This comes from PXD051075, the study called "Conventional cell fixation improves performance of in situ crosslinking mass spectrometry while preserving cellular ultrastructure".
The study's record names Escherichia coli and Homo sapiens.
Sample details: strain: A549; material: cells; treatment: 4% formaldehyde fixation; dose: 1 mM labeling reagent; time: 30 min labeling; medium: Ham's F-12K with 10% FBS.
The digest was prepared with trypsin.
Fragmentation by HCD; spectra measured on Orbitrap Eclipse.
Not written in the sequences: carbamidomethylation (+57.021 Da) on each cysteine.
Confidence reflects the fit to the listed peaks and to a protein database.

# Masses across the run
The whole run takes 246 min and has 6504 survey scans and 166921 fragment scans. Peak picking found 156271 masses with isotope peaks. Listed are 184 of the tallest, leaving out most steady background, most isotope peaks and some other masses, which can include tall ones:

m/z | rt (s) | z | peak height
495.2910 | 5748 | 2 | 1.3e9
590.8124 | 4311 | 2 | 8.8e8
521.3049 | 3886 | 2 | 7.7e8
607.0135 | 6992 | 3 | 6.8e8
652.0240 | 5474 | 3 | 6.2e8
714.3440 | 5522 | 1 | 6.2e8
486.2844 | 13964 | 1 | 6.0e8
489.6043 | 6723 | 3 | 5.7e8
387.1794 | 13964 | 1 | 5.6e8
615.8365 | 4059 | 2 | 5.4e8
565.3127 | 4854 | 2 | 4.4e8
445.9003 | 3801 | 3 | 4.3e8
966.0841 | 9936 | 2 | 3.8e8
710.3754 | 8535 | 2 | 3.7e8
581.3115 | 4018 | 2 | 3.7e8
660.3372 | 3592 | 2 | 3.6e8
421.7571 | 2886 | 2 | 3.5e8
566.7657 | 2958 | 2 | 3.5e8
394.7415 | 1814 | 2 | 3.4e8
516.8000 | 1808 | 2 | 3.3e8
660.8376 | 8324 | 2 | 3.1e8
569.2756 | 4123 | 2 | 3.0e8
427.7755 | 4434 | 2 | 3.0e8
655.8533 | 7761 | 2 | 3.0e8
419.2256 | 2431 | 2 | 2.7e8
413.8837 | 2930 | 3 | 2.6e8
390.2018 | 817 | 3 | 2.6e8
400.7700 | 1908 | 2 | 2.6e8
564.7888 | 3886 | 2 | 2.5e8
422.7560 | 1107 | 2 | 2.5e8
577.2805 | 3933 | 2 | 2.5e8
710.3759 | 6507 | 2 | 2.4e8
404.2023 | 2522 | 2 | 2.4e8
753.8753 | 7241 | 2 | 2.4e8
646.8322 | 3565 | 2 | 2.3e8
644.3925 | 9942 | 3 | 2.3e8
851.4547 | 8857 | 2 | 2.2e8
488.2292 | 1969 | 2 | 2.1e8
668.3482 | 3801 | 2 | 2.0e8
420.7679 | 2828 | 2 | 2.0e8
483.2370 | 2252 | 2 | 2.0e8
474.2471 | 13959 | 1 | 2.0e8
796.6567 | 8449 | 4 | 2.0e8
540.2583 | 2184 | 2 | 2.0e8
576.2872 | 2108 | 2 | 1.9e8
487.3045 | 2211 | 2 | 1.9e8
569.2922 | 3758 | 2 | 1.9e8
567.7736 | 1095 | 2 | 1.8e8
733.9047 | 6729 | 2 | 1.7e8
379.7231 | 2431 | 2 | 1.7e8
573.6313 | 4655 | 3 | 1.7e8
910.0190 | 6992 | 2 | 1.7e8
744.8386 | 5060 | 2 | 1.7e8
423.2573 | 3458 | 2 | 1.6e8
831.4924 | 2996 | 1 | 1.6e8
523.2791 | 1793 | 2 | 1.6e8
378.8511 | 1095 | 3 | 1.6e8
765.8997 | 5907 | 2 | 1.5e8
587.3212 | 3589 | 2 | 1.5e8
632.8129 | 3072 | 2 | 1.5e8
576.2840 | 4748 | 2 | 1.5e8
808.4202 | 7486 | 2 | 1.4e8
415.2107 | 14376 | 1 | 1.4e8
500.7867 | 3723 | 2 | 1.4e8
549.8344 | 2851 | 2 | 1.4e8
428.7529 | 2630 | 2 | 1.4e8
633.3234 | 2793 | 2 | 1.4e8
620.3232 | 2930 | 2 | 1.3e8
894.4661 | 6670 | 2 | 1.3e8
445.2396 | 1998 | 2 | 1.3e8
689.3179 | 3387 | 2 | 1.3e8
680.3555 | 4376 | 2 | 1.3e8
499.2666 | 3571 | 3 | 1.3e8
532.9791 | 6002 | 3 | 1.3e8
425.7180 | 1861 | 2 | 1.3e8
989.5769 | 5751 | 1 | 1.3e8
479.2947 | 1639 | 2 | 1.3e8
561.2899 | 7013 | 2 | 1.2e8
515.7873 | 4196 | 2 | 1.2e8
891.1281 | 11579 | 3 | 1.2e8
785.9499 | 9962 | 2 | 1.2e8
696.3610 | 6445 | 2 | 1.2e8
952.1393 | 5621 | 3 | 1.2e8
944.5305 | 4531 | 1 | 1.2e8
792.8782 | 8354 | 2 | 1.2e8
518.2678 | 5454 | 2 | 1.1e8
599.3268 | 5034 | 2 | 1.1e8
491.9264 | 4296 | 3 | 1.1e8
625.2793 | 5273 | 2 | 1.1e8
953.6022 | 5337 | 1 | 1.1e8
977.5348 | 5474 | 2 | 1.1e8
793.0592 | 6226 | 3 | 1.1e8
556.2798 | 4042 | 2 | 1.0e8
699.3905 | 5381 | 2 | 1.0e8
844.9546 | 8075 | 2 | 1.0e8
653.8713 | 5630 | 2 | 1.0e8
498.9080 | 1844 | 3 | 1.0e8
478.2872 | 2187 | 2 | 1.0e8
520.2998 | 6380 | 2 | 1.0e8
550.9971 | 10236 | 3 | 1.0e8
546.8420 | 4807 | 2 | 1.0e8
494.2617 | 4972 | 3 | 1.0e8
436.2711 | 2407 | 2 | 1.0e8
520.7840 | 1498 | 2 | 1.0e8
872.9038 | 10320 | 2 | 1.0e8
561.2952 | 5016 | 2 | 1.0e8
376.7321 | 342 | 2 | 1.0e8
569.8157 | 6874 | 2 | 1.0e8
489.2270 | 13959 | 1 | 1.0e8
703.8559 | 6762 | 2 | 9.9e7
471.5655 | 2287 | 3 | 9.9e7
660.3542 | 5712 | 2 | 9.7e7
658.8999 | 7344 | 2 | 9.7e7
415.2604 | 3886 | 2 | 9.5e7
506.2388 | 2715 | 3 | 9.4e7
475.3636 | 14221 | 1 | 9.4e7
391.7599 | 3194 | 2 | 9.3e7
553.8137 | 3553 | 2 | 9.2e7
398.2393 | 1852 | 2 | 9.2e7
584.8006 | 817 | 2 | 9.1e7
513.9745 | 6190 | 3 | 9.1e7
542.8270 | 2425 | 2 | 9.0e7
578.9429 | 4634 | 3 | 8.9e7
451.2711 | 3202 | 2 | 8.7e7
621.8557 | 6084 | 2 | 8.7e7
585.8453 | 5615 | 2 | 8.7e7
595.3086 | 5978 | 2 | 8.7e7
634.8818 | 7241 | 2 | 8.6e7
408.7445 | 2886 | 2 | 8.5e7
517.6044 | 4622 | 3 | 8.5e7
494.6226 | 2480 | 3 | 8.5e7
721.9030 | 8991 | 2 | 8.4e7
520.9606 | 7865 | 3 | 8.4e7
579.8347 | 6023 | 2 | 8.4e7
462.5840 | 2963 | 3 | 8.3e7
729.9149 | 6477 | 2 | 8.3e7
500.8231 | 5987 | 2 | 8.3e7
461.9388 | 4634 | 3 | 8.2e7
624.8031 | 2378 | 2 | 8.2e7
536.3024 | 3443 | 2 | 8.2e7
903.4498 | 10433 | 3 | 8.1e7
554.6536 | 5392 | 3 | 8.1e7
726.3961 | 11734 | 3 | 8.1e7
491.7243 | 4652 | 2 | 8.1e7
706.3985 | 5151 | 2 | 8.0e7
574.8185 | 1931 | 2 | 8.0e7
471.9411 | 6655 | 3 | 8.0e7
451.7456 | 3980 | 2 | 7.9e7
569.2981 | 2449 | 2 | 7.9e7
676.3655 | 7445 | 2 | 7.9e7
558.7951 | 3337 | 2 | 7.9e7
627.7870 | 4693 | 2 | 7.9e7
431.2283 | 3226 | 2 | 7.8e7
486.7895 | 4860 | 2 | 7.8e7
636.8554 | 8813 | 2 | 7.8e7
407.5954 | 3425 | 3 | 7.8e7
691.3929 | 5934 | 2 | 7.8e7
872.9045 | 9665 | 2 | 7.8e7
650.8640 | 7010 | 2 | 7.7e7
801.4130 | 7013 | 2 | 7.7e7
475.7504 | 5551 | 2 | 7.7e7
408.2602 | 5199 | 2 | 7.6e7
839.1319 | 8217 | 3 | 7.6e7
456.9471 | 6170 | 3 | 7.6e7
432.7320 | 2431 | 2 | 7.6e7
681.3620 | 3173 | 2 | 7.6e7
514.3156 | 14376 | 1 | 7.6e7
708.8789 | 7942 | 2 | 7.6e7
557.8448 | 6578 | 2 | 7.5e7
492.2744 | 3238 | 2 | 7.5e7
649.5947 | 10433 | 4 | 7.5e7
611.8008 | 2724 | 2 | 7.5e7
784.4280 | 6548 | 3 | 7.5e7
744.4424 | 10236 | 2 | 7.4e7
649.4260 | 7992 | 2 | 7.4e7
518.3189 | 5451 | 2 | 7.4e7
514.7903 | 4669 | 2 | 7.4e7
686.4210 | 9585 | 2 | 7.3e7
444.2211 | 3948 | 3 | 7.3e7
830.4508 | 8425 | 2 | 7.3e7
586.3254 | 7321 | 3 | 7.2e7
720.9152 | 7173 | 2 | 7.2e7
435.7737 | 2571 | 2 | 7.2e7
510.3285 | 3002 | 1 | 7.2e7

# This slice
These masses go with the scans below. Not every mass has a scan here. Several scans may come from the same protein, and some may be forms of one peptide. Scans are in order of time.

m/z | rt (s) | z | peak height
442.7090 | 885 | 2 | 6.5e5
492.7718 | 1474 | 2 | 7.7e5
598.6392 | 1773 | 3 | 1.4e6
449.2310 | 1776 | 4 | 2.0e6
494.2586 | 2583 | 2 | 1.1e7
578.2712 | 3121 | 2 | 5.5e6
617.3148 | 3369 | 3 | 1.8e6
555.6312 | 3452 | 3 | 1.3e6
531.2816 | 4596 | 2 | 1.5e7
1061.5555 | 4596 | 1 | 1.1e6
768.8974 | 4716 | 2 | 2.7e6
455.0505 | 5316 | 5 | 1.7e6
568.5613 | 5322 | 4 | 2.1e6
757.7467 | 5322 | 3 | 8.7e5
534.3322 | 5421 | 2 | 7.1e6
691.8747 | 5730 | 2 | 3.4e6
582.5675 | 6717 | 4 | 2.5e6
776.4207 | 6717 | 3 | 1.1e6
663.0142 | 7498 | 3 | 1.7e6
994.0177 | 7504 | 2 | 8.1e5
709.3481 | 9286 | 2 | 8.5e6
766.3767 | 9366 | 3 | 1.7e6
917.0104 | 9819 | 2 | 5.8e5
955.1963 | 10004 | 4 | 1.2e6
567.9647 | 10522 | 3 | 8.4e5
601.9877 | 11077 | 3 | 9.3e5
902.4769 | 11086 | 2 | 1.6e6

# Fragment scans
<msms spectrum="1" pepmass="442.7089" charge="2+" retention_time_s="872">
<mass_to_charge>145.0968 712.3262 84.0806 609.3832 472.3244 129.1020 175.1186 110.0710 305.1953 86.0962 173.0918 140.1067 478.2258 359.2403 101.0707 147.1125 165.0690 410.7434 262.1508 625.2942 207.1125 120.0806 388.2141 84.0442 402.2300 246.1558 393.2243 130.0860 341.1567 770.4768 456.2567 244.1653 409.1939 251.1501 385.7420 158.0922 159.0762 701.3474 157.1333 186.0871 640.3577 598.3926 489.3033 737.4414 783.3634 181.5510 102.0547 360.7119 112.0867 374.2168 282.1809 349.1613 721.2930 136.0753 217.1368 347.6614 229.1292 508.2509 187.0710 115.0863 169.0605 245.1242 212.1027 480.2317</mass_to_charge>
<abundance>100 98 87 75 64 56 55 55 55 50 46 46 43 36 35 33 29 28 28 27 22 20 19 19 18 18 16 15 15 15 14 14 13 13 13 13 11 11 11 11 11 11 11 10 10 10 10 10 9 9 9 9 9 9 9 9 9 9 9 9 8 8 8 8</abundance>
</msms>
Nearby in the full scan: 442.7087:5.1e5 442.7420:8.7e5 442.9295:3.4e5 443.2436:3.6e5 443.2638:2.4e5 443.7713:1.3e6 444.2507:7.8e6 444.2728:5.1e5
Peak identities: 175.12 y1 +R; 262.15 y2 +S; 478.23 y4 +SE; 625.29 y5 +F; 712.33 y6 +S; 783.36 y7 +A; 173.09 b2 +TA; 158.09 y1-NH3; 245.12 y2-NH3; 347.66 y6-H2O++; 145.10 a2; 84.04 E-H2O immonium; 102.05 E immonium; 112.09 R-NH3 immonium; 120.08 F immonium
ID: TASFSESR
Probability: 0.99
Protein: ATP-citrate synthase (ACLY, P53396)
Apparently also in the isolation window: M[Oxidation]QHLIAR/2 at m/z 442.74, with 246.16 y2; 359.24 y3; 472.32 y4; 609.38 y5; 737.44 y6

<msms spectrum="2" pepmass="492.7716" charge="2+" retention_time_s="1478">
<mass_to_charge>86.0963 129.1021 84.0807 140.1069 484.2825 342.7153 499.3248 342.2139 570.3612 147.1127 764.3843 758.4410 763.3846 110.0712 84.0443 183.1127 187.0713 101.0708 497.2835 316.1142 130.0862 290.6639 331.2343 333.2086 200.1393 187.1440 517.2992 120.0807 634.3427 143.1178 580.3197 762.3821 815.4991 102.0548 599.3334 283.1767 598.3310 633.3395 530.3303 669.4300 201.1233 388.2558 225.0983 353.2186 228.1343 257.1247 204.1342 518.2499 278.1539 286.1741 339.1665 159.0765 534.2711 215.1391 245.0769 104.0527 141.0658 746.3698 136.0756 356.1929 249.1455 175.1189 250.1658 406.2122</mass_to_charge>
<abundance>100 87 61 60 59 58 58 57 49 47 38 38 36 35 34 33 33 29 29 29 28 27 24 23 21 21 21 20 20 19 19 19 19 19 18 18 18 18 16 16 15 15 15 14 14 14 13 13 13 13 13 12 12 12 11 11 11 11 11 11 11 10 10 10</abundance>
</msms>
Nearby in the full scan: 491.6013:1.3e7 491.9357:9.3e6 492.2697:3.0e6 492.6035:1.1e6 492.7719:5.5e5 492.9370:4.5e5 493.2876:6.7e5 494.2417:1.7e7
Peak identities: 147.11 y1 +K; 331.23 y2 +K[Propionyl]; 499.32 y4 +PA; 250.17 y4++; 570.36 y5 +A; 669.43 y6 +V; 187.07 b2 +AD; 316.11 b3 +E; 129.10 y1-H2O; 130.09 y1-NH3; 159.08 a2; 84.04 E-H2O immonium; 84.08 K-NH3 immonium; 102.05 E immonium
ID: ADEVAPAK[Propionyl]K
Probability: 0.90
Protein: ATP-citrate synthase (ACLY, P53396)

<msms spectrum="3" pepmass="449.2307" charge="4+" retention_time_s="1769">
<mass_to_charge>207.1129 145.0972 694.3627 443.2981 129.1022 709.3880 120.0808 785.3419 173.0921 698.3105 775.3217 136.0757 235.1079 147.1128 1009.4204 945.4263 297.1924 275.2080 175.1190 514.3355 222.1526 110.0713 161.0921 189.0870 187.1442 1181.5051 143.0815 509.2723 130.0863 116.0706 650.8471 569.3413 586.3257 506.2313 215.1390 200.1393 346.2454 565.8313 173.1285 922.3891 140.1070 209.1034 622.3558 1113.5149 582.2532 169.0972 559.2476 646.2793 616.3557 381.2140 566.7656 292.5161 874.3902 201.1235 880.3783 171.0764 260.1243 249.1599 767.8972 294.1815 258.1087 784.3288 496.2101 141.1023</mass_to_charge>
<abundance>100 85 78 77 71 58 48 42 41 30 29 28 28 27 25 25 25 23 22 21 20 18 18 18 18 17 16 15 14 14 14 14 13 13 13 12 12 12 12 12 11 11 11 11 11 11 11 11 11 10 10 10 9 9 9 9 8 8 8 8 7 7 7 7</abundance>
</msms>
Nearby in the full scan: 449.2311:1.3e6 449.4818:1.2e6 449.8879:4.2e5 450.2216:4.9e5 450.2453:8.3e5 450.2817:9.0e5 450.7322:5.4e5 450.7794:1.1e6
Peak identities: 147.11 y1 +K; 275.21 y2 +K; 346.25 y3 +A; 443.30 y4 +P; 222.15 y4++; 514.34 y5 +A; 586.33 y11++; 650.85 y12++ +E; 694.36 y13++ +S; 767.90 y14++ +F; 173.09 b2 +TA; 260.12 b3 +S; 1181.51 b11; 129.10 y1-H2O; 130.09 y1-NH3; 249.16 y5-NH3++; 582.25 b11-H2O++; 145.10 a2; 297.19 int PAK; 120.08 F immonium
ID: TASFSESRADEVAPAKK
Probability: 0.99
Protein: ATP-citrate synthase (ACLY, P53396)

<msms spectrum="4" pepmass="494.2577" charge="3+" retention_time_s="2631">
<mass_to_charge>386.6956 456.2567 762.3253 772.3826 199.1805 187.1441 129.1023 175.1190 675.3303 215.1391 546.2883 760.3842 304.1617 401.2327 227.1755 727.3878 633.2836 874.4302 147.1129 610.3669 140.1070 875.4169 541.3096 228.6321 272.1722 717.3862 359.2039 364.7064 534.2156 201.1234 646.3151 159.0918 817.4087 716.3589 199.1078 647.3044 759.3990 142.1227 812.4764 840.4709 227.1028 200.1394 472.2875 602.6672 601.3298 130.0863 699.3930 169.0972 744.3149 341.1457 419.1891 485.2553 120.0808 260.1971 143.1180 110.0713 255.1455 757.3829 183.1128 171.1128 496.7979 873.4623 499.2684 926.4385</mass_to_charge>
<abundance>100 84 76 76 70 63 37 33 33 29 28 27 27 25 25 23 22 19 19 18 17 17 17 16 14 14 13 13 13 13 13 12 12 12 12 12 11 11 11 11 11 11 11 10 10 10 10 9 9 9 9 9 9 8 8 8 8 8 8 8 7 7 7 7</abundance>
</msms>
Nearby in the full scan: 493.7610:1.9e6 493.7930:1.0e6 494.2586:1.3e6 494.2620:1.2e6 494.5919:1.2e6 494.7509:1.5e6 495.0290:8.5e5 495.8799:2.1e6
Peak identities: 175.12 y1 +R; 272.17 y2 +P; 359.20 y3 +S; 456.26 y4 +P; 228.63 y4++; 757.38 y7 +DSV; 200.14 b2 +AK; 499.27 b5 +PAM; 926.44 b9; 255.15 y2-NH3; 183.11 b2-NH3
ID: AKPAMPQDSVPSPR
Probability: 0.99
Protein: ATP-citrate synthase (ACLY, P53396)
Apparently also in the isolation window: LGTDEISPR/2 at m/z 494.26, with 171.11 b2; 472.29 y4; 601.33 y5; 716.36 y6; 817.41 y7; 874.43 y8

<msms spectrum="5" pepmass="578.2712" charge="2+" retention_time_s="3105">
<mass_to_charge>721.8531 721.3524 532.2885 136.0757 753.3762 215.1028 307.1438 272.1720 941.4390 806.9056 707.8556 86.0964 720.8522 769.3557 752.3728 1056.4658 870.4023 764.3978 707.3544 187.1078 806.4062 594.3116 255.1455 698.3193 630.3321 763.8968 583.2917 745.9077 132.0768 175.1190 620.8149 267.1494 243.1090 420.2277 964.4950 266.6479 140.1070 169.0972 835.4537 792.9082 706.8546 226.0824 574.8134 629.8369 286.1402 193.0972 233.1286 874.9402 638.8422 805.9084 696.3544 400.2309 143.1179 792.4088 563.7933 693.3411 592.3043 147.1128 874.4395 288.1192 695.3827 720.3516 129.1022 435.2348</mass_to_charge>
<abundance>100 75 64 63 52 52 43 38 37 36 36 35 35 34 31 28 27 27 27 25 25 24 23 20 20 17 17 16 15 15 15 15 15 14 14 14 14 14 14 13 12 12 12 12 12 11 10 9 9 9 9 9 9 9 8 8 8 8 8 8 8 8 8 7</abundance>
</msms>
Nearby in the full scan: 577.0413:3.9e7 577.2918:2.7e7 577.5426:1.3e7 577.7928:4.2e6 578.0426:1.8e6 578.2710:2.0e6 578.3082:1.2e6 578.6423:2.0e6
Peak identities: 147.11 y1 +K; 307.14 y2 +C; 420.23 y3 +I; 583.29 y4 +Y; 698.32 y5 +D; 769.36 y6 +A; 870.40 y7 +T; 941.44 y8 +A; 1056.47 y9 +D; 215.10 b2 +VD; 286.14 b3 +A; 129.10 y1-H2O; 187.11 a2; 288.12 int DAT; 86.10 L/I immonium; 136.08 Y immonium
ID: VDATADYICK
Probability: 0.99
Protein: ATP-citrate synthase (ACLY, P53396)

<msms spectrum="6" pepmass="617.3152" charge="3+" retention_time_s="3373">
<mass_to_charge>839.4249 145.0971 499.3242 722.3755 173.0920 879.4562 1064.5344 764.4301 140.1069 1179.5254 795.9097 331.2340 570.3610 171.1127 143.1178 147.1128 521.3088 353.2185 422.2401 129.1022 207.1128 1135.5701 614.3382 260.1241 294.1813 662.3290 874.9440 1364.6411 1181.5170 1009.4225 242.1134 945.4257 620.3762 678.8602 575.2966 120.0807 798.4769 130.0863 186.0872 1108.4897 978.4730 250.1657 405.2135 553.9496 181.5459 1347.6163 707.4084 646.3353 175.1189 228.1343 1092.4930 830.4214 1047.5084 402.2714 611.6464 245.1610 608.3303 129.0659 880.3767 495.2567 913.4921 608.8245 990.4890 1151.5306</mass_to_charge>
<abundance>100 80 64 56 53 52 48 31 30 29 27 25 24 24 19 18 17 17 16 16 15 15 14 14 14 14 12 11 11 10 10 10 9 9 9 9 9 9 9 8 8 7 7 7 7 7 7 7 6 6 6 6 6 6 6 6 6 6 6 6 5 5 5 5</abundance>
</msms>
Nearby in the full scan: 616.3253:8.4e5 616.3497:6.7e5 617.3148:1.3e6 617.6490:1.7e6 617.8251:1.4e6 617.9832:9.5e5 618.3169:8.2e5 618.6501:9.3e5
Compared with scan 3, the neutral mass is about 56.03 Da heavier. Shared peaks include scan 3's b2, b3, b11 and y1. Shifted by that mass, divided by the ion's charge: that scan's y2 to 331.23, y3 to 402.27, y4 to 499.32, y4++ to 250.17, y5 to 570.36.
Peak identities: 147.11 y1 +K; 331.23 y2 +K[Propionyl]; 402.27 y3 +A; 499.32 y4 +P; 250.17 y4++; 570.36 y5 +A; 798.48 y7 +EV; 913.49 y8 +D; 614.34 y11++ +SRA; 678.86 y12++ +E; 722.38 y13++ +S; 795.91 y14++ +F; 839.42 y15++ +S; 874.94 y16++ +A; 173.09 b2 +TA; 260.12 b3 +S; 1181.52 b11; 129.10 y1-H2O; 130.09 y1-NH3; 830.42 y15-H2O++; 242.11 b3-H2O; 145.10 a2; 143.12 int VA-CO; 171.11 int VA; 353.22 int PAK[Propionyl]; 120.08 F immonium
ID: TASFSESRADEVAPAK[Propionyl]K
Probability: 0.90
Protein: ATP-citrate synthase (ACLY, P53396)

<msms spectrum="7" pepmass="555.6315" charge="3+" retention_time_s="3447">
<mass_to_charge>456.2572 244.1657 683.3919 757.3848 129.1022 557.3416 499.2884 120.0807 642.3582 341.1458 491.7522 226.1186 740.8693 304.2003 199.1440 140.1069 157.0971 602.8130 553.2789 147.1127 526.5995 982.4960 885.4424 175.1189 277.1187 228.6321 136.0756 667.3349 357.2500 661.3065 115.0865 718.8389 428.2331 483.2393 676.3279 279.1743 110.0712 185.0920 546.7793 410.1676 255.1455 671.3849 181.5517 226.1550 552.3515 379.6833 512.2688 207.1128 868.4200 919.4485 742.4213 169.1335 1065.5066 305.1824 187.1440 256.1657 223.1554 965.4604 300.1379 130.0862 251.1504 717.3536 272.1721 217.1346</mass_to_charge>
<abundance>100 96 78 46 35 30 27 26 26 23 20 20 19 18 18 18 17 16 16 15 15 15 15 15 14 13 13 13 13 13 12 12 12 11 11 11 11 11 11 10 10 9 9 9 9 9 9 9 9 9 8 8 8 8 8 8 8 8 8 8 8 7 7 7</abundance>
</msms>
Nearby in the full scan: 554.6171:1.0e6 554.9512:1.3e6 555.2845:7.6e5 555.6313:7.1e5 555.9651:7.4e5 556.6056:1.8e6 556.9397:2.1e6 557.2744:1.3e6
Peak identities: -
ID: unknown

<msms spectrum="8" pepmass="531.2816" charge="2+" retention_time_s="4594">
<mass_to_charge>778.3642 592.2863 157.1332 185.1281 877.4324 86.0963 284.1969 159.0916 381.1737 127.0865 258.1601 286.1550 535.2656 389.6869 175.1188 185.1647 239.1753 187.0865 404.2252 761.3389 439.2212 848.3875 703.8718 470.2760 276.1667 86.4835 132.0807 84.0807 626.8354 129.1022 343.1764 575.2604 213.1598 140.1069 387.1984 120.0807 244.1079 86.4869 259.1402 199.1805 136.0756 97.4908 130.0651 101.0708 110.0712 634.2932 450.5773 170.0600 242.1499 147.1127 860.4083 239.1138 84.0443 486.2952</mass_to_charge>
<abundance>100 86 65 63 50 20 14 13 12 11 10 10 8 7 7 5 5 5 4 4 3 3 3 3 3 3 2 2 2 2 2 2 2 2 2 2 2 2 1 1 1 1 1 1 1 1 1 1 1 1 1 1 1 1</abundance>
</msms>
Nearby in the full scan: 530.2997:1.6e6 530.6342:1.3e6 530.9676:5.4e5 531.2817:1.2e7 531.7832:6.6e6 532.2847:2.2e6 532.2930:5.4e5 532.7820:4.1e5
Peak identities: 175.12 y1 +R; 276.17 y2 +T; 404.23 y3 +Q; 535.27 y4 +M; 592.29 y5 +G; 778.36 y6 +W; 389.69 y6++; 877.43 y7 +V; 439.22 y7++; 185.13 b2 +AI; 284.20 b3 +V; 470.28 b4 +W; 259.14 y2-NH3; 387.20 y3-NH3; 575.26 y5-NH3; 761.34 y6-NH3; 381.17 y6-NH3++; 860.41 y7-NH3; 157.13 a2; 185.16 int IV-CO; 213.16 int IV; 244.11 int WG; 258.16 int VW-CO; 286.16 int VW; 343.18 int VWG; 84.04 Q-NH3 immonium; 86.10 L/I immonium; 101.07 Q immonium; 159.09 W immonium
ID: AIVWGMQTR
Probability: 0.99
Protein: ATP-citrate synthase (ACLY, P53396)

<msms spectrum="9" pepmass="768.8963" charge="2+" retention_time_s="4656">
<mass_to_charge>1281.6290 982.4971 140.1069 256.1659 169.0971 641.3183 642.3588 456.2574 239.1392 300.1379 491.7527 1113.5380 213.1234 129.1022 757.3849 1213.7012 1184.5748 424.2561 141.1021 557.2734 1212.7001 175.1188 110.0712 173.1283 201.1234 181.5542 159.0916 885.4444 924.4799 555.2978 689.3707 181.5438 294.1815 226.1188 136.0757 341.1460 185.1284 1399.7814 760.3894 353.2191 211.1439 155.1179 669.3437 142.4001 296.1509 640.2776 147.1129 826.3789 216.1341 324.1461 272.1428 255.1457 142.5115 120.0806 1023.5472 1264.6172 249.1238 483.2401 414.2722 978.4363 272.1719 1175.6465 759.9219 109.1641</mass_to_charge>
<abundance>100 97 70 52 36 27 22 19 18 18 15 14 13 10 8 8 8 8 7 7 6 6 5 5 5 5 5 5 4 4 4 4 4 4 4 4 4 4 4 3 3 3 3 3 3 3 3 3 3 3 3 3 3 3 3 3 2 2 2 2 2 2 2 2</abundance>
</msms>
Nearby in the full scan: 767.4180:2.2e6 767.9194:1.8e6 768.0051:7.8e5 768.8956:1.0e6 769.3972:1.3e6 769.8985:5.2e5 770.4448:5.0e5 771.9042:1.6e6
Compared with scan 4, the neutral mass is about 56.03 Da heavier. The peaks in common include that scan's y1, y2, y4 and y7. Moved by the same mass: that scan's b2 to 256.17, b5 to 555.30.
Peak identities: 175.12 y1 +R; 272.17 y2 +P; 456.26 y4 +PS; 642.36 y6 +SV; 757.38 y7 +D; 885.44 y8 +Q; 982.50 y9 +P; 491.75 y9++; 1113.54 y10 +M; 557.27 y10++; 1184.57 y11 +A; 1281.63 y12 +P; 641.32 y12++; 256.17 b2 +AK[Propionyl]; 353.22 b3 +P; 424.26 b4 +A; 555.30 b5 +M; 255.15 y2-NH3; 483.24 y9-NH3++; 239.14 b2-NH3; 760.39 precursor-NH3++; 141.10 int PA-CO; 169.10 int PA; 226.12 int PQ; 300.14 int PAM; 341.15 int PQD; 640.28 int PAMPQD
ID: AK[Propionyl]PAMPQDSVPSPR
Probability: 0.90
Protein: ATP-citrate synthase (ACLY, P53396)

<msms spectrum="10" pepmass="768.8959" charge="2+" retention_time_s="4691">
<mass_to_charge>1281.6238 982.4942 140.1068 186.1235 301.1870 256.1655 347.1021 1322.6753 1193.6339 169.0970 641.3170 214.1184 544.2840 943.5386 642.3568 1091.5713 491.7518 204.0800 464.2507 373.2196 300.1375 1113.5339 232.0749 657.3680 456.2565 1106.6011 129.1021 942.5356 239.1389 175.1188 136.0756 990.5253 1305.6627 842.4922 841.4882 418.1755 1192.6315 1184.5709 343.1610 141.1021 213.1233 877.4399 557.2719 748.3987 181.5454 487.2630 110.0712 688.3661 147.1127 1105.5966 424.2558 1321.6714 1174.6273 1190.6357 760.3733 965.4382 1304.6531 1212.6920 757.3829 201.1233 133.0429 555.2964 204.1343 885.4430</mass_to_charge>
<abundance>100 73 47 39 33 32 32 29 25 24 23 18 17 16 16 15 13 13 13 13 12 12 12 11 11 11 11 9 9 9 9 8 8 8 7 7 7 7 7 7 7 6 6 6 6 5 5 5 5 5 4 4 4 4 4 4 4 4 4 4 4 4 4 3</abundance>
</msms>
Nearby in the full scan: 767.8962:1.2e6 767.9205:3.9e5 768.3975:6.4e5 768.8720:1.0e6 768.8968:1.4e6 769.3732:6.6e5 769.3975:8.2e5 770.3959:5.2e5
The same precursor as scan 9. Shared peaks include that scan's y8, y9, y9++, y10, y10++, y11, y12 and y12++.
Peak identities: 175.12 y1 +R; 456.26 y4 +PSP; 642.36 y6 +SV; 757.38 y7 +D; 885.44 y8 +Q; 982.49 y9 +P; 491.75 y9++; 1113.53 y10 +M; 557.27 y10++; 1184.57 y11 +A; 1281.62 y12 +P; 641.32 y12++; 256.17 b2 +AK[Propionyl]; 424.26 b4 +PA; 555.30 b5 +M; 239.14 b2-NH3; 965.44 b9-NH3; 300.14 int PAM
ID: AK[Propionyl]PAMPQDSVPSPR
Probability: 0.90
Protein: ATP-citrate synthase (ACLY, P53396)

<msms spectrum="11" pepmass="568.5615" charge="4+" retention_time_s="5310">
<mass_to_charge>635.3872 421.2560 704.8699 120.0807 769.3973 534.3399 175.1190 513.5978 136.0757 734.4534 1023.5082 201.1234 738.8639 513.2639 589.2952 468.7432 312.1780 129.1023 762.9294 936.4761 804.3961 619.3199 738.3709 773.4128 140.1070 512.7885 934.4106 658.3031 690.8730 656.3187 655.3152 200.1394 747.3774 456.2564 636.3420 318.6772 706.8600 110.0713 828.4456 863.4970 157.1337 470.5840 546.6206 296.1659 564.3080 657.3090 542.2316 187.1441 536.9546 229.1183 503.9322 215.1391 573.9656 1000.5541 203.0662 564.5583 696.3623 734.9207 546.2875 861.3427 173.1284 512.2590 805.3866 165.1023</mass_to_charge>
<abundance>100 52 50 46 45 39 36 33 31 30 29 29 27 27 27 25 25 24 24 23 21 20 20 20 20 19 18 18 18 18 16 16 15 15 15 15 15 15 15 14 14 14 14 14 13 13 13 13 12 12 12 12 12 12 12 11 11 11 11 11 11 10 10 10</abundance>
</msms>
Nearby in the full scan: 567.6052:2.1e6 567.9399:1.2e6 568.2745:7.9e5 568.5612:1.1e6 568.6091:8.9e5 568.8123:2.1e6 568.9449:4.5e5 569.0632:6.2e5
Peak identities: 175.12 y1 +R; 421.26 y3 +FV; 534.34 y4 +I; 635.39 y5 +T; 734.45 y6 +V; 863.50 y7 +E; 1000.55 y8 +H; 762.93 y13++; 456.26 b4; 619.32 b5 +Y; 747.38 b6 +Q; 804.40 b7 +G; 636.34 b11++; 704.87 b12++ +H; 769.40 b13++ +E; 513.26 b13+++; 546.29 b14+++ +V; 157.13 a2; 564.31 precursor-NH3++++; 173.13 int VT-CO; 187.14 int TI-CO; 201.12 int VT; 215.14 int TI; 229.12 int EV; 110.07 H immonium; 120.08 F immonium; 136.08 Y immonium; 513.60 b13+++ M+1; 546.62 b14+++ M+1; 564.56 precursor-NH3++++ M+1
ID: AIRDYQGPLKEHEVTIFVR
Probability: 0.99
Protein: ATP-citrate synthase (ACLY, P53396)

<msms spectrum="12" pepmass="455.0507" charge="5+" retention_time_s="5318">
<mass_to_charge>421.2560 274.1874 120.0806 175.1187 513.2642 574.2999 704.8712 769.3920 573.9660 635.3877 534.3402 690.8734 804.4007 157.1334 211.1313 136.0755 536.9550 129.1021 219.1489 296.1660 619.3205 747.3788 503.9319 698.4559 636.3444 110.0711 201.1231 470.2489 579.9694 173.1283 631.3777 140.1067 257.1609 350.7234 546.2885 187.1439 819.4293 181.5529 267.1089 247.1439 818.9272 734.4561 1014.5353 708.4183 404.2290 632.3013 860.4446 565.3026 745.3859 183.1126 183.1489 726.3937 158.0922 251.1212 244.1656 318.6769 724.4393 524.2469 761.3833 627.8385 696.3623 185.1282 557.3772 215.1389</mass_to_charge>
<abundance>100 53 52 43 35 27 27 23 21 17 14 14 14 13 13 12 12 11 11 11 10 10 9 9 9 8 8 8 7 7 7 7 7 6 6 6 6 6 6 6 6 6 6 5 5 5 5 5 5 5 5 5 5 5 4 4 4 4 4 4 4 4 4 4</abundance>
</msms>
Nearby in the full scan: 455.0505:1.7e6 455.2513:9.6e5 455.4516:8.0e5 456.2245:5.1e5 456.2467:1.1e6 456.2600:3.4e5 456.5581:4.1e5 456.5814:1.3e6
Same neutral mass as scan 11, at another charge and at about the same time. Shared peaks include scan 11's b13++, b13+++, b14+++, y1, y3, y4, y5 and y6.
Peak identities: 175.12 y1 +R; 274.19 y2 +V; 421.26 y3 +F; 211.13 y3++; 534.34 y4 +I; 635.39 y5 +T; 734.46 y6 +V; 565.30 y9++ +EHE; 185.13 b2 +AI; 619.32 b5 +RDY; 747.38 b6 +Q; 804.40 b7 +G; 1014.54 b9 +PL; 636.34 b11++ +KE; 704.87 b12++ +H; 470.25 b12+++; 769.39 b13++ +E; 513.26 b13+++; 818.93 b14++ +V; 546.29 b14+++; 579.97 b15+++ +T; 158.09 y1-NH3; 257.16 y2-NH3; 404.23 y3-NH3; 860.44 b15-H2O++; 157.13 a2; 173.13 int VT-CO; 183.11 int VT-H2O; 187.14 int TI-CO; 201.12 int VT; 215.14 int TI; 219.15 int FV-CO; 247.14 int FV; 267.11 int EH; 524.25 int KEHE; 110.07 H immonium; 120.08 F immonium; 136.08 Y immonium; 819.43 b14++ M+1
ID: AIRDYQGPLKEHEVTIFVR
Probability: 0.99
Protein: ATP-citrate synthase (ACLY, P53396)

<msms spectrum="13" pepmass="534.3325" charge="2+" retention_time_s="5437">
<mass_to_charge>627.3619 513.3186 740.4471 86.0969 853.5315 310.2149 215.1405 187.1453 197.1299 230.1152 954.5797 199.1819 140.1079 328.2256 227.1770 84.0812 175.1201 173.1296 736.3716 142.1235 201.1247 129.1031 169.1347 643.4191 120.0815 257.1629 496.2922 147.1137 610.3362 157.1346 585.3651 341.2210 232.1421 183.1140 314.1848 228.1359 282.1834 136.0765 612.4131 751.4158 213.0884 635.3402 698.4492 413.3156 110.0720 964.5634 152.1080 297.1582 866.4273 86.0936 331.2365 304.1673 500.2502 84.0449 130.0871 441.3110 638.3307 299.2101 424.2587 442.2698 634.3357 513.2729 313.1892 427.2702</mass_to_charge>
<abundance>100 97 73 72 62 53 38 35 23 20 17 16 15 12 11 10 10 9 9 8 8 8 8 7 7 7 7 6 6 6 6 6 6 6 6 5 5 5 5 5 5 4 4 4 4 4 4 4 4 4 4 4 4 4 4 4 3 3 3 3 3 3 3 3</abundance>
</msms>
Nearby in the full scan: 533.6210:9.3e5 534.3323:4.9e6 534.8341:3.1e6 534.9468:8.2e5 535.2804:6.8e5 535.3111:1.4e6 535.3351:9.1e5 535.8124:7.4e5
Peak identities: 175.12 y1 +R; 232.14 y2 +G; 513.32 y4 +PK[Propionyl]; 257.16 y4++; 627.36 y5 +N; 314.18 y5++; 740.45 y6 +L; 853.53 y7 +L; 427.27 y7++; 954.58 y8 +T; 215.14 b2 +LT; 328.23 b3 +L; 441.31 b4 +L; 496.29 y4-NH3; 610.34 y5-NH3; 197.13 b2-H2O; 310.21 b3-H2O; 187.15 a2; 413.32 a4; 199.18 int LL-CO; 227.18 int LL; 228.14 int LN; 282.18 int PK[Propionyl]; 341.22 int LLN; 442.27 int TLLN; 86.10 L/I immonium
ID: LTLLNPK[Propionyl]GR
Probability: 0.90
Protein: ATP-citrate synthase (ACLY, P53396)

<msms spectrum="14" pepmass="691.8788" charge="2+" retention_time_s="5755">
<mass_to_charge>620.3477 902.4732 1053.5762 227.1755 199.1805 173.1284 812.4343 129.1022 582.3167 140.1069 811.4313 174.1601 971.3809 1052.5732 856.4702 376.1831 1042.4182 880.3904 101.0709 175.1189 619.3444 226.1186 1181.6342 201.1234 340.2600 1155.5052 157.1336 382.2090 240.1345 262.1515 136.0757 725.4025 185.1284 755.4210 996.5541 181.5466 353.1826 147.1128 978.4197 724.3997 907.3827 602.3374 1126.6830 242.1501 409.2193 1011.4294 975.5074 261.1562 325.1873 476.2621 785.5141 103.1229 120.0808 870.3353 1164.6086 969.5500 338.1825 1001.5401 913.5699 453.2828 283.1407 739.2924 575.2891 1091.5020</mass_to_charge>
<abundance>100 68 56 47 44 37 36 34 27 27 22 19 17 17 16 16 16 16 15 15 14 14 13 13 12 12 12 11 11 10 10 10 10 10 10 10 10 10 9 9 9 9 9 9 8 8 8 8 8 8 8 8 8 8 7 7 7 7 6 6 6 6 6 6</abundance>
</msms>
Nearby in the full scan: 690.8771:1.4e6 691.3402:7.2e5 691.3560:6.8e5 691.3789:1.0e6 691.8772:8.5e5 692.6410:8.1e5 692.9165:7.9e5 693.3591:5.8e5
Peak identities: 175.12 y1 +R; 262.15 y2 +S; 409.22 y3 +F; 724.40 y6 +TTL; 811.43 y7 +S; 1052.57 y9 +GK[Propionyl]; 201.12 b2 +SL; 173.13 a2; 101.07 Q immonium; 120.08 F immonium; 725.40 y6 M+1; 812.43 y7 M+1; 1053.58 y9 M+1
ID: SLQGK[Propionyl]STTLFSR at M+2
Probability: 0.75
Lower-ranked matches: something else 0.25
Protein: ATP-citrate synthase (ACLY, P53396), if the peptide is right

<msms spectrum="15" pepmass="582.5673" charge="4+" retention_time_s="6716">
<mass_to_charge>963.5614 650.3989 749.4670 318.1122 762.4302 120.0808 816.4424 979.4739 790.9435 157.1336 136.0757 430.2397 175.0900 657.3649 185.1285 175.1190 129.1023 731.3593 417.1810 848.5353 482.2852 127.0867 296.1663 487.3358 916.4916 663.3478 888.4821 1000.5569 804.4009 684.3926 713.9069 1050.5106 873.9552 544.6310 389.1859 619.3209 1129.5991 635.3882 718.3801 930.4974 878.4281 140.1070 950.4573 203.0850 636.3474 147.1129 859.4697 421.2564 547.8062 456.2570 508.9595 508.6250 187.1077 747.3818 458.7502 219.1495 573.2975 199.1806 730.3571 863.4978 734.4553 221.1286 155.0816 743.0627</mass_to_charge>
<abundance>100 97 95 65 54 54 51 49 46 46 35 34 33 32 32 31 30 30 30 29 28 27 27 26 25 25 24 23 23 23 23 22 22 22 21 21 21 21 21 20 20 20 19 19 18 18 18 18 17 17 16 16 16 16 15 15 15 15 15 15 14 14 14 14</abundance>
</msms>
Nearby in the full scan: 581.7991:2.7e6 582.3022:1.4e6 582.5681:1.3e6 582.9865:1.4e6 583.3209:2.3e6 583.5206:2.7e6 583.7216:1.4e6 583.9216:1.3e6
Relative to scan 12, this peptide measures about 56.02 Da heavier. Recurring here: that scan's b2, b5, b6, b7, y1, y3, y5 and y6.
Peak identities: 175.12 y1 +R; 421.26 y3 +FV; 635.39 y5 +TI; 734.46 y6 +V; 863.50 y7 +E; 1000.56 y8 +H; 1129.60 y9 +E; 657.36 y10++ +K[Propionyl]; 713.91 y11++ +L; 762.43 y12++ +P; 508.63 y12+++; 790.94 y13++ +G; 185.13 b2 +AI; 456.26 b4 +RD; 619.32 b5 +Y; 747.38 b6 +Q; 804.40 b7 +G; 718.38 b18+++; 730.36 b6-NH3; 157.13 a2; 120.08 F immonium; 136.08 Y immonium; 508.96 y12+++ M+1
ID: AIRDYQGPLK[Propionyl]EHEVTIFVR
Probability: 0.90
Protein: ATP-citrate synthase (ACLY, P53396)

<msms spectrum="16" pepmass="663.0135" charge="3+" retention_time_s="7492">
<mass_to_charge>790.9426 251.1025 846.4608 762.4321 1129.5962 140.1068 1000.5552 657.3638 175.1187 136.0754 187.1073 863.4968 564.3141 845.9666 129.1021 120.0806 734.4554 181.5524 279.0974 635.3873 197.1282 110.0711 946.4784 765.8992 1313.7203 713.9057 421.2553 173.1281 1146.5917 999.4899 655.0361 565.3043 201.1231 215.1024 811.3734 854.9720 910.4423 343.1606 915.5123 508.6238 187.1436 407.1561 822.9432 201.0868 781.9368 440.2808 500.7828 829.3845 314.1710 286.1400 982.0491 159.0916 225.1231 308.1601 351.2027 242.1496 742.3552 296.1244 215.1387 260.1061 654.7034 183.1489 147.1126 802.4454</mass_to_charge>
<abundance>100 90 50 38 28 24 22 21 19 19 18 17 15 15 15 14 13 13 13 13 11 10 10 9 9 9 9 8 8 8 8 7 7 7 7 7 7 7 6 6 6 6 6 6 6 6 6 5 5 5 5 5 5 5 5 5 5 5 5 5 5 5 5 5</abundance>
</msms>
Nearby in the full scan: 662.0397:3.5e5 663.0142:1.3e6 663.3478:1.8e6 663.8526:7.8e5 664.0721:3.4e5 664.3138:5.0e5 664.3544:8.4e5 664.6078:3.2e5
Compared with scan 15, the neutral mass is about 340.22 Da lighter. Shared peaks include that scan's y6, y7, y8, y9, y10++, y11++, y12++ and y13++. Moved by the same mass: that scan's b5 to 279.10 (b2 here), b6 to 407.16 (b3 here).
Peak identities: 175.12 y1 +R; 421.26 y3 +FV; 635.39 y5 +TI; 734.46 y6 +V; 863.50 y7 +E; 1000.56 y8 +H; 500.78 y8++; 1129.60 y9 +E; 565.30 y9++; 1313.72 y10 +K[Propionyl]; 657.36 y10++; 713.91 y11++ +L; 762.43 y12++ +P; 790.94 y13++ +G; 854.97 y14++ +Q; 279.10 b2 +DY; 407.16 b3 +Q; 781.94 y13-H2O++; 845.97 y14-H2O++; 251.10 a2; 173.13 int VT-CO; 187.14 int TI-CO; 197.13 int TI-H2O; 201.12 int VT; 215.14 int TI; 314.17 int K[Propionyl]E; 564.31 int LK[Propionyl]EH; 110.07 H immonium; 120.08 F immonium; 136.08 Y immonium
ID: DYQGPLK[Propionyl]EHEVTIFVR
Probability: 0.90
Protein: ATP-citrate synthase (ACLY, P53396)

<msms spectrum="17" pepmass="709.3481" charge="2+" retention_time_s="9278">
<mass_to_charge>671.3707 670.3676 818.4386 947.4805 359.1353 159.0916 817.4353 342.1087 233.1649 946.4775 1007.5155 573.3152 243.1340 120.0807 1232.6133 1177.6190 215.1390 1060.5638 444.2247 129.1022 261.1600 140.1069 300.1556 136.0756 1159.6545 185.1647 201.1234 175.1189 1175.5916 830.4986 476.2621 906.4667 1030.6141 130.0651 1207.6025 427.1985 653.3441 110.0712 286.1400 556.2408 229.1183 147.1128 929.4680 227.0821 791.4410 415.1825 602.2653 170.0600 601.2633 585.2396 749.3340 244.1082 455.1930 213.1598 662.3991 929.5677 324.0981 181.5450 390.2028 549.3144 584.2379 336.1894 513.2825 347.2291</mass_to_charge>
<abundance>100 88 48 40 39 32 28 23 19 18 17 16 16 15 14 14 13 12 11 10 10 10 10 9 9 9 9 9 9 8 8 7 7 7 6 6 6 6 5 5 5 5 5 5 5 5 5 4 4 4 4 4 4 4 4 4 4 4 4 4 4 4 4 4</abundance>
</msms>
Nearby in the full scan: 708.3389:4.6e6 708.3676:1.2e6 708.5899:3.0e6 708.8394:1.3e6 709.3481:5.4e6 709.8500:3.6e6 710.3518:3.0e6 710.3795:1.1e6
Peak identities: 175.12 y1 +R; 476.26 y4 +PFG; 573.32 y5 +P; 670.37 y6 +P; 817.44 y7 +F; 946.48 y8 +E; 244.11 b2 +WG; 359.14 b3 +D; 601.26 b5 +IE; 653.34 y6-NH3; 286.14 int GDI; 390.20 int IEF; 415.18 int GDIE; 120.08 F immonium; 159.09 W immonium
ID: WGDIEFPPPFGR
Probability: 0.99
Protein: ATP-citrate synthase (ACLY, P53396)

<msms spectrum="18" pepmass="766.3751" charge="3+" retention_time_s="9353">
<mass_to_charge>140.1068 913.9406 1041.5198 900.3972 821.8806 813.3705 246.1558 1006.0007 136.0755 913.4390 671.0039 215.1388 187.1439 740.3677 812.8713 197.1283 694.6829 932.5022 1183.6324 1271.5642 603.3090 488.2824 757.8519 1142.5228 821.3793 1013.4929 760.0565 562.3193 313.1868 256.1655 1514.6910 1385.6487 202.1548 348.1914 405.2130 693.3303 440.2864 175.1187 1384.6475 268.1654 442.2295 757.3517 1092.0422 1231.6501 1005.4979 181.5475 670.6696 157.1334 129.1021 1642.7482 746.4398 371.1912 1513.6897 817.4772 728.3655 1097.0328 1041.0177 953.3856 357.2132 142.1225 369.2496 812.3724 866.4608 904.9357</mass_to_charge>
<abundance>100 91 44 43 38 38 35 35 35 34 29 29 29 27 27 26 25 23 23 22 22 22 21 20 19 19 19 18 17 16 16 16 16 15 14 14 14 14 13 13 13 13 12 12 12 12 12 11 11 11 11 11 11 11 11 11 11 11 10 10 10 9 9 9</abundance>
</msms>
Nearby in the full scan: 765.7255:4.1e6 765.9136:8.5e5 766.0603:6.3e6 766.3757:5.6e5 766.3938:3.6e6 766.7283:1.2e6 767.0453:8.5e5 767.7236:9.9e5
Peak identities: 562.32 y6; 746.44 y7 +K[Propionyl]; 817.48 y8 +A; 932.50 y9 +D; 1231.65 y12 +ADL; 953.39 b8; 129.10 y1-H2O; 136.08 Y immonium
ID: EAYPEEAYIADLDAK[Propionyl]SGASLK
Probability: 0.30
Lower-ranked matches: EAYPEEAYIADLDAKSGASLK[Propionyl] 0.05; something else 0.65
Too few site-determining ions to place the modification firmly.
Protein: ATP-citrate synthase (ACLY, P53396), if the peptide is right

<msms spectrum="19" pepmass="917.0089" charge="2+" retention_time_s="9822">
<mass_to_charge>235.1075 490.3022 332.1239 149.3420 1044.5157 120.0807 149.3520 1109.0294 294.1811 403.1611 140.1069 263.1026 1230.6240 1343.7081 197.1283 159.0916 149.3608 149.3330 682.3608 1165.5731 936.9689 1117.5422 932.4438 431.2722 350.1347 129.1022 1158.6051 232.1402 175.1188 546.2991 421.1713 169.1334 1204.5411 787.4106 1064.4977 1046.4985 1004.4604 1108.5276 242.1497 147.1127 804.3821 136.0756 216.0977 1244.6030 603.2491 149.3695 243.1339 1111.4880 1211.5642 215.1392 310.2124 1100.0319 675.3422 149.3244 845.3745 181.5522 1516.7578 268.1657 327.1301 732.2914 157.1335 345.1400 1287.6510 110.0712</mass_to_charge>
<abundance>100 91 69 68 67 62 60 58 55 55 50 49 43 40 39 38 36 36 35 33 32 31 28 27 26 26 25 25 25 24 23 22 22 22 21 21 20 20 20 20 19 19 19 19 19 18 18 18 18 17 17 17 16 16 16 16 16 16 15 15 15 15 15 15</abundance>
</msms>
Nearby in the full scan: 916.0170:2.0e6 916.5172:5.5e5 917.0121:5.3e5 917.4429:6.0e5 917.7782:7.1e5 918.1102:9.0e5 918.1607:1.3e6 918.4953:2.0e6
Peak identities: 147.11 y1 +K; 294.18 y2 +F; 490.30 y4 +PV; 1004.46 b7; 1117.54 b8 +I; 1230.62 b9 +L; 1343.71 b10 +I; 129.10 y1-H2O; 310.21 int IPV; 110.07 H immonium; 120.08 F immonium; 136.08 Y immonium; 159.09 W immonium
ID: FYWGHK[Propionyl]EILIPVFK
Probability: 0.30
Lower-ranked matches: something else 0.70
Protein: ATP-citrate synthase (ACLY, P53396), if the peptide is right

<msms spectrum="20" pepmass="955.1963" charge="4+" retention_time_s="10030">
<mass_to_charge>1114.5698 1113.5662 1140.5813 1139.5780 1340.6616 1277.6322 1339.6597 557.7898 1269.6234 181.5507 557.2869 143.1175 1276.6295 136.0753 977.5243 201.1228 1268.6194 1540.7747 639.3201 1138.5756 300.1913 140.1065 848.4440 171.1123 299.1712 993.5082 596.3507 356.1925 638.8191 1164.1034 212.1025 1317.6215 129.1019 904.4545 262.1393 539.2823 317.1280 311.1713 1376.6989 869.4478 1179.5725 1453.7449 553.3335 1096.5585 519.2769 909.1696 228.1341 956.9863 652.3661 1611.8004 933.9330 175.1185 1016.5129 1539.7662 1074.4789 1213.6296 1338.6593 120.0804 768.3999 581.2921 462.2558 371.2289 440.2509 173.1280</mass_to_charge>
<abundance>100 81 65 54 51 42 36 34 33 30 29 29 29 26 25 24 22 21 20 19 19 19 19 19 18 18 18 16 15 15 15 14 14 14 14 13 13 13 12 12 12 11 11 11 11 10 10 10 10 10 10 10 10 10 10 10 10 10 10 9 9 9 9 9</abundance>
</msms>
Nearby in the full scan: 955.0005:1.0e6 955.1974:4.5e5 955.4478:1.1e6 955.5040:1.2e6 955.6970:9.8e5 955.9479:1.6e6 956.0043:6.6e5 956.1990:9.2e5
Peak identities: 596.35 y4; 768.40 y6 +GD; 869.45 y7 +T; 1016.51 y8 +F; 1113.57 y9 +P; 557.29 y9++; 1276.63 y10 +Y; 638.82 y10++; 171.11 b2 +AV; 299.17 b3 +Q; 356.19 b4 +G; 129.10 y1-H2O; 143.12 a2; 317.13 int QGM; 120.08 F immonium; 136.08 Y immonium; 557.79 y9++ M+1; 639.32 y10++ M+1; 1114.57 y9 M+1; 1277.63 y10 M+1
ID: AVQGMLDFDYVCSRDEPSVAAMVYPFTGDHK[Propionyl]QK
Probability: 0.35
Lower-ranked matches: something else 0.65
Protein: ATP-citrate synthase (ACLY, P53396), if the peptide is right

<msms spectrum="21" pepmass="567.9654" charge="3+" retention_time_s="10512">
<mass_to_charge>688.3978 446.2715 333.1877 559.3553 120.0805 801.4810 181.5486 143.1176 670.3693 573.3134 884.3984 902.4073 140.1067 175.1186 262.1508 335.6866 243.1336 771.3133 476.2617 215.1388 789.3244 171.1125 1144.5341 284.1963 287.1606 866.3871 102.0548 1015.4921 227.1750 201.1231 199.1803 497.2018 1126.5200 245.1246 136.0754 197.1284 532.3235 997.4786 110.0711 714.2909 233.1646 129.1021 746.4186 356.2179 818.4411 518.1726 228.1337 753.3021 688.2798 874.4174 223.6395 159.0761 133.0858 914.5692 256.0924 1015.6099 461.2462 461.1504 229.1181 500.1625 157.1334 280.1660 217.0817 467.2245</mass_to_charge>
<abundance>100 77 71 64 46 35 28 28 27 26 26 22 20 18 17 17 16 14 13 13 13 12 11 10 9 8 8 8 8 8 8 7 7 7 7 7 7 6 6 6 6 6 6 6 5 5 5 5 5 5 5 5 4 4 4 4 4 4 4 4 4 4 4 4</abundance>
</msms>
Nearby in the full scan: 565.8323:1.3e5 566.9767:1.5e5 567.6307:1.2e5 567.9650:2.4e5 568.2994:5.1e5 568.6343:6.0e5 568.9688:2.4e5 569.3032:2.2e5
Peak identities: 175.12 y1 +R; 476.26 y4 +PFG; 573.31 y5 +P; 287.16 y5++; 670.37 y6 +P; 335.69 y6++; 284.20 b2 +VK[Propionyl]; 102.05 E immonium; 120.08 F immonium
ID: VK[Propionyl]WGDIEFPPPFGR at M+1
Probability: 0.40
Lower-ranked matches: something else 0.60
Protein: ATP-citrate synthase (ACLY, P53396), if the peptide is right

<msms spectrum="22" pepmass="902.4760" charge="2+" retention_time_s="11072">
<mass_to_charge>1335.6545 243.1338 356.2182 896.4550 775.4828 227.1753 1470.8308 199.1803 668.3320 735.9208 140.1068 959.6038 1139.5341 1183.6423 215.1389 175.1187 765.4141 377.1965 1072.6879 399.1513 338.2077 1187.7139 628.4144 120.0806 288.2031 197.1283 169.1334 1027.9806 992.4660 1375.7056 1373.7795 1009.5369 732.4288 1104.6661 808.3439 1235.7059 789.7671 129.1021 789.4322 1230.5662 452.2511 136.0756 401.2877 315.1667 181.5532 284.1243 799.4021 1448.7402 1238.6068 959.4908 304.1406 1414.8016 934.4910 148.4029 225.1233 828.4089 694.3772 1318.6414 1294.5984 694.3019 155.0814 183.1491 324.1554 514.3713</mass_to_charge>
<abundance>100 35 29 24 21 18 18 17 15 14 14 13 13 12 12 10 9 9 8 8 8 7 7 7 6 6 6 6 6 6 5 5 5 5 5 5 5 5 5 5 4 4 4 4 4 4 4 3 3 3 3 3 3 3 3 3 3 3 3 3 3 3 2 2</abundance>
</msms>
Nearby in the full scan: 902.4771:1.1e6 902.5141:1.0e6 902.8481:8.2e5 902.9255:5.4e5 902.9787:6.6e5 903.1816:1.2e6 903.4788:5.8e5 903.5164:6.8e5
Peak identities: 175.12 y1 +R; 377.20 y3 +AM; 694.30 y6 +MAD; 808.34 y7 +N; 992.47 y8 +K[Propionyl]; 1139.53 y9 +F; 1238.61 y10 +V; 1335.65 y11 +P; 668.33 y11++; 1448.74 y12 +I; 243.13 b2 +EI; 356.22 b3 +L; 225.12 b2-H2O; 338.21 b3-H2O; 215.14 a2; 169.13 int PV-CO; 197.13 int PV; 199.18 int IL-CO; 227.18 int IL; 120.08 F immonium
ID: EILIPVFK[Propionyl]NMADAMR
Probability: 0.90
Protein: ATP-citrate synthase (ACLY, P53396)

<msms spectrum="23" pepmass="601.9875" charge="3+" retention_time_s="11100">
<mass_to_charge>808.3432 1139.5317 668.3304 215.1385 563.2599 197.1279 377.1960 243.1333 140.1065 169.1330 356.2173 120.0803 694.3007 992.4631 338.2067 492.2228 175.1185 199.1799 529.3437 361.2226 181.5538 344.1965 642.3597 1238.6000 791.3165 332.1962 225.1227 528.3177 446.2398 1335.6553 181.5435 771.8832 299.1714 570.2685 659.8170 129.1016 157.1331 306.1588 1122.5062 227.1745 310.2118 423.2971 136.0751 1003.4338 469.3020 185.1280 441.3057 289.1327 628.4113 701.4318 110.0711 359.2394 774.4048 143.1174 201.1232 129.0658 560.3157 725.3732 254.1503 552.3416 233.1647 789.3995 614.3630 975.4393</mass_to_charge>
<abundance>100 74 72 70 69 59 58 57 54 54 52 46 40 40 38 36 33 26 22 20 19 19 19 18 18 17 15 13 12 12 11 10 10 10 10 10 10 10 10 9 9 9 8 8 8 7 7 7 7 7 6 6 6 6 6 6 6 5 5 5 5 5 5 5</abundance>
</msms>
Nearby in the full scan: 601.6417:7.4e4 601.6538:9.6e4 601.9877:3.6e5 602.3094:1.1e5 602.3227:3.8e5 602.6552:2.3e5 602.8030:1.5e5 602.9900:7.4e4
Same neutral mass as scan 22, in a different charge state and at about the same time. Shared peaks include scan 22's y3, y6, y7, y8, y9, y10, y11 and y11++.
Peak identities: 175.12 y1 +R; 306.16 y2 +M; 377.20 y3 +A; 492.22 y4 +D; 563.26 y5 +A; 694.30 y6 +M; 808.34 y7 +N; 992.46 y8 +K[Propionyl]; 1139.53 y9 +F; 570.27 y9++; 1238.60 y10 +V; 1335.66 y11 +P; 668.33 y11++; 243.13 b2 +EI; 356.22 b3 +L; 469.30 b4 +I; 289.13 y2-NH3; 791.32 y7-NH3; 975.44 y8-NH3; 1122.51 y9-NH3; 659.82 y11-NH3++; 225.12 b2-H2O; 338.21 b3-H2O; 215.14 a2; 441.31 a4; 169.13 int PV-CO; 197.13 int PV; 199.18 int IL-CO; 227.17 int IL; 299.17 int K[Propionyl]N; 310.21 int IPV; 332.20 int FK[Propionyl]; 344.20 int PVF; 423.30 int LIPV; 446.24 int FK[Propionyl]N; 528.32 int PVFK[Propionyl]; 642.36 int PVFK[Propionyl]N; 120.08 F immonium
ID: EILIPVFK[Propionyl]NMADAMR
Probability: 0.90
Protein: ATP-citrate synthase (ACLY, P53396)

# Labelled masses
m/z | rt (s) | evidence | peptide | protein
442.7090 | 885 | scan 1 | TASFSESR | ACLY
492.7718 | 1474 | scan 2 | ADEVAPAK[Propionyl]K | ACLY
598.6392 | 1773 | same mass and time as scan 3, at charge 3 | TASFSESRADEVAPAKK | ACLY
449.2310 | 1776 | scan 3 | TASFSESRADEVAPAKK | ACLY
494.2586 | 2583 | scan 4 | AKPAMPQDSVPSPR | ACLY
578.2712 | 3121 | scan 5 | VDATADYICK | ACLY
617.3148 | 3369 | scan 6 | TASFSESRADEVAPAK[Propionyl]K | ACLY
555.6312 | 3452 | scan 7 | unlabelled | -
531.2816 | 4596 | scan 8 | AIVWGMQTR | ACLY
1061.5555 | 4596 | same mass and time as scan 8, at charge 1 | AIVWGMQTR | ACLY
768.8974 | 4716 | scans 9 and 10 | AK[Propionyl]PAMPQDSVPSPR | ACLY
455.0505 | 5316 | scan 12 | AIRDYQGPLKEHEVTIFVR | ACLY
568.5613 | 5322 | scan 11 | AIRDYQGPLKEHEVTIFVR | ACLY
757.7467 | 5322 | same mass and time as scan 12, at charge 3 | AIRDYQGPLKEHEVTIFVR | ACLY
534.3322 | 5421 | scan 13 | LTLLNPK[Propionyl]GR | ACLY
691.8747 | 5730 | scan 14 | SLQGK[Propionyl]STTLFSR at M+2 (uncertain) | ACLY, if the peptide is right
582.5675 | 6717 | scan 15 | AIRDYQGPLK[Propionyl]EHEVTIFVR | ACLY
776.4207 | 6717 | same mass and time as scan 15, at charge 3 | AIRDYQGPLK[Propionyl]EHEVTIFVR | ACLY
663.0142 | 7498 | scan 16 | DYQGPLK[Propionyl]EHEVTIFVR | ACLY
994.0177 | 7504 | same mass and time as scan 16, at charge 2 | DYQGPLK[Propionyl]EHEVTIFVR | ACLY
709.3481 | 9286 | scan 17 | WGDIEFPPPFGR | ACLY
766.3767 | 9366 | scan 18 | EAYPEEAYIADLDAK[Propionyl]SGASLK (only a guess) | ACLY, if the peptide is right
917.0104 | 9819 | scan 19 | FYWGHK[Propionyl]EILIPVFK (only a guess) | ACLY, if the peptide is right
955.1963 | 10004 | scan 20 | AVQGMLDFDYVCSRDEPSVAAMVYPFTGDHK[Propionyl]QK (only a guess) | ACLY, if the peptide is right
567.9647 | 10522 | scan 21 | VK[Propionyl]WGDIEFPPPFGR at M+1 (only a guess) | ACLY, if the peptide is right
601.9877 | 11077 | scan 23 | EILIPVFK[Propionyl]NMADAMR | ACLY
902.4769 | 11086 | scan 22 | EILIPVFK[Propionyl]NMADAMR | ACLY

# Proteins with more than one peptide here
- Scans 1, 2, 3, 4, 5, 6, 8, 9, 10, 11, 12, 13, 15, 16, 17, 22 and 23: 11 peptides of ATP-citrate synthase (ACLY, P53396). These scans cover residues 221-230, 233-244, 266-274, 360-378, 453-483, 499-507 and 547-561 of its 1101 residues. Scans 14, 18, 19, 20 and 21 may belong here too.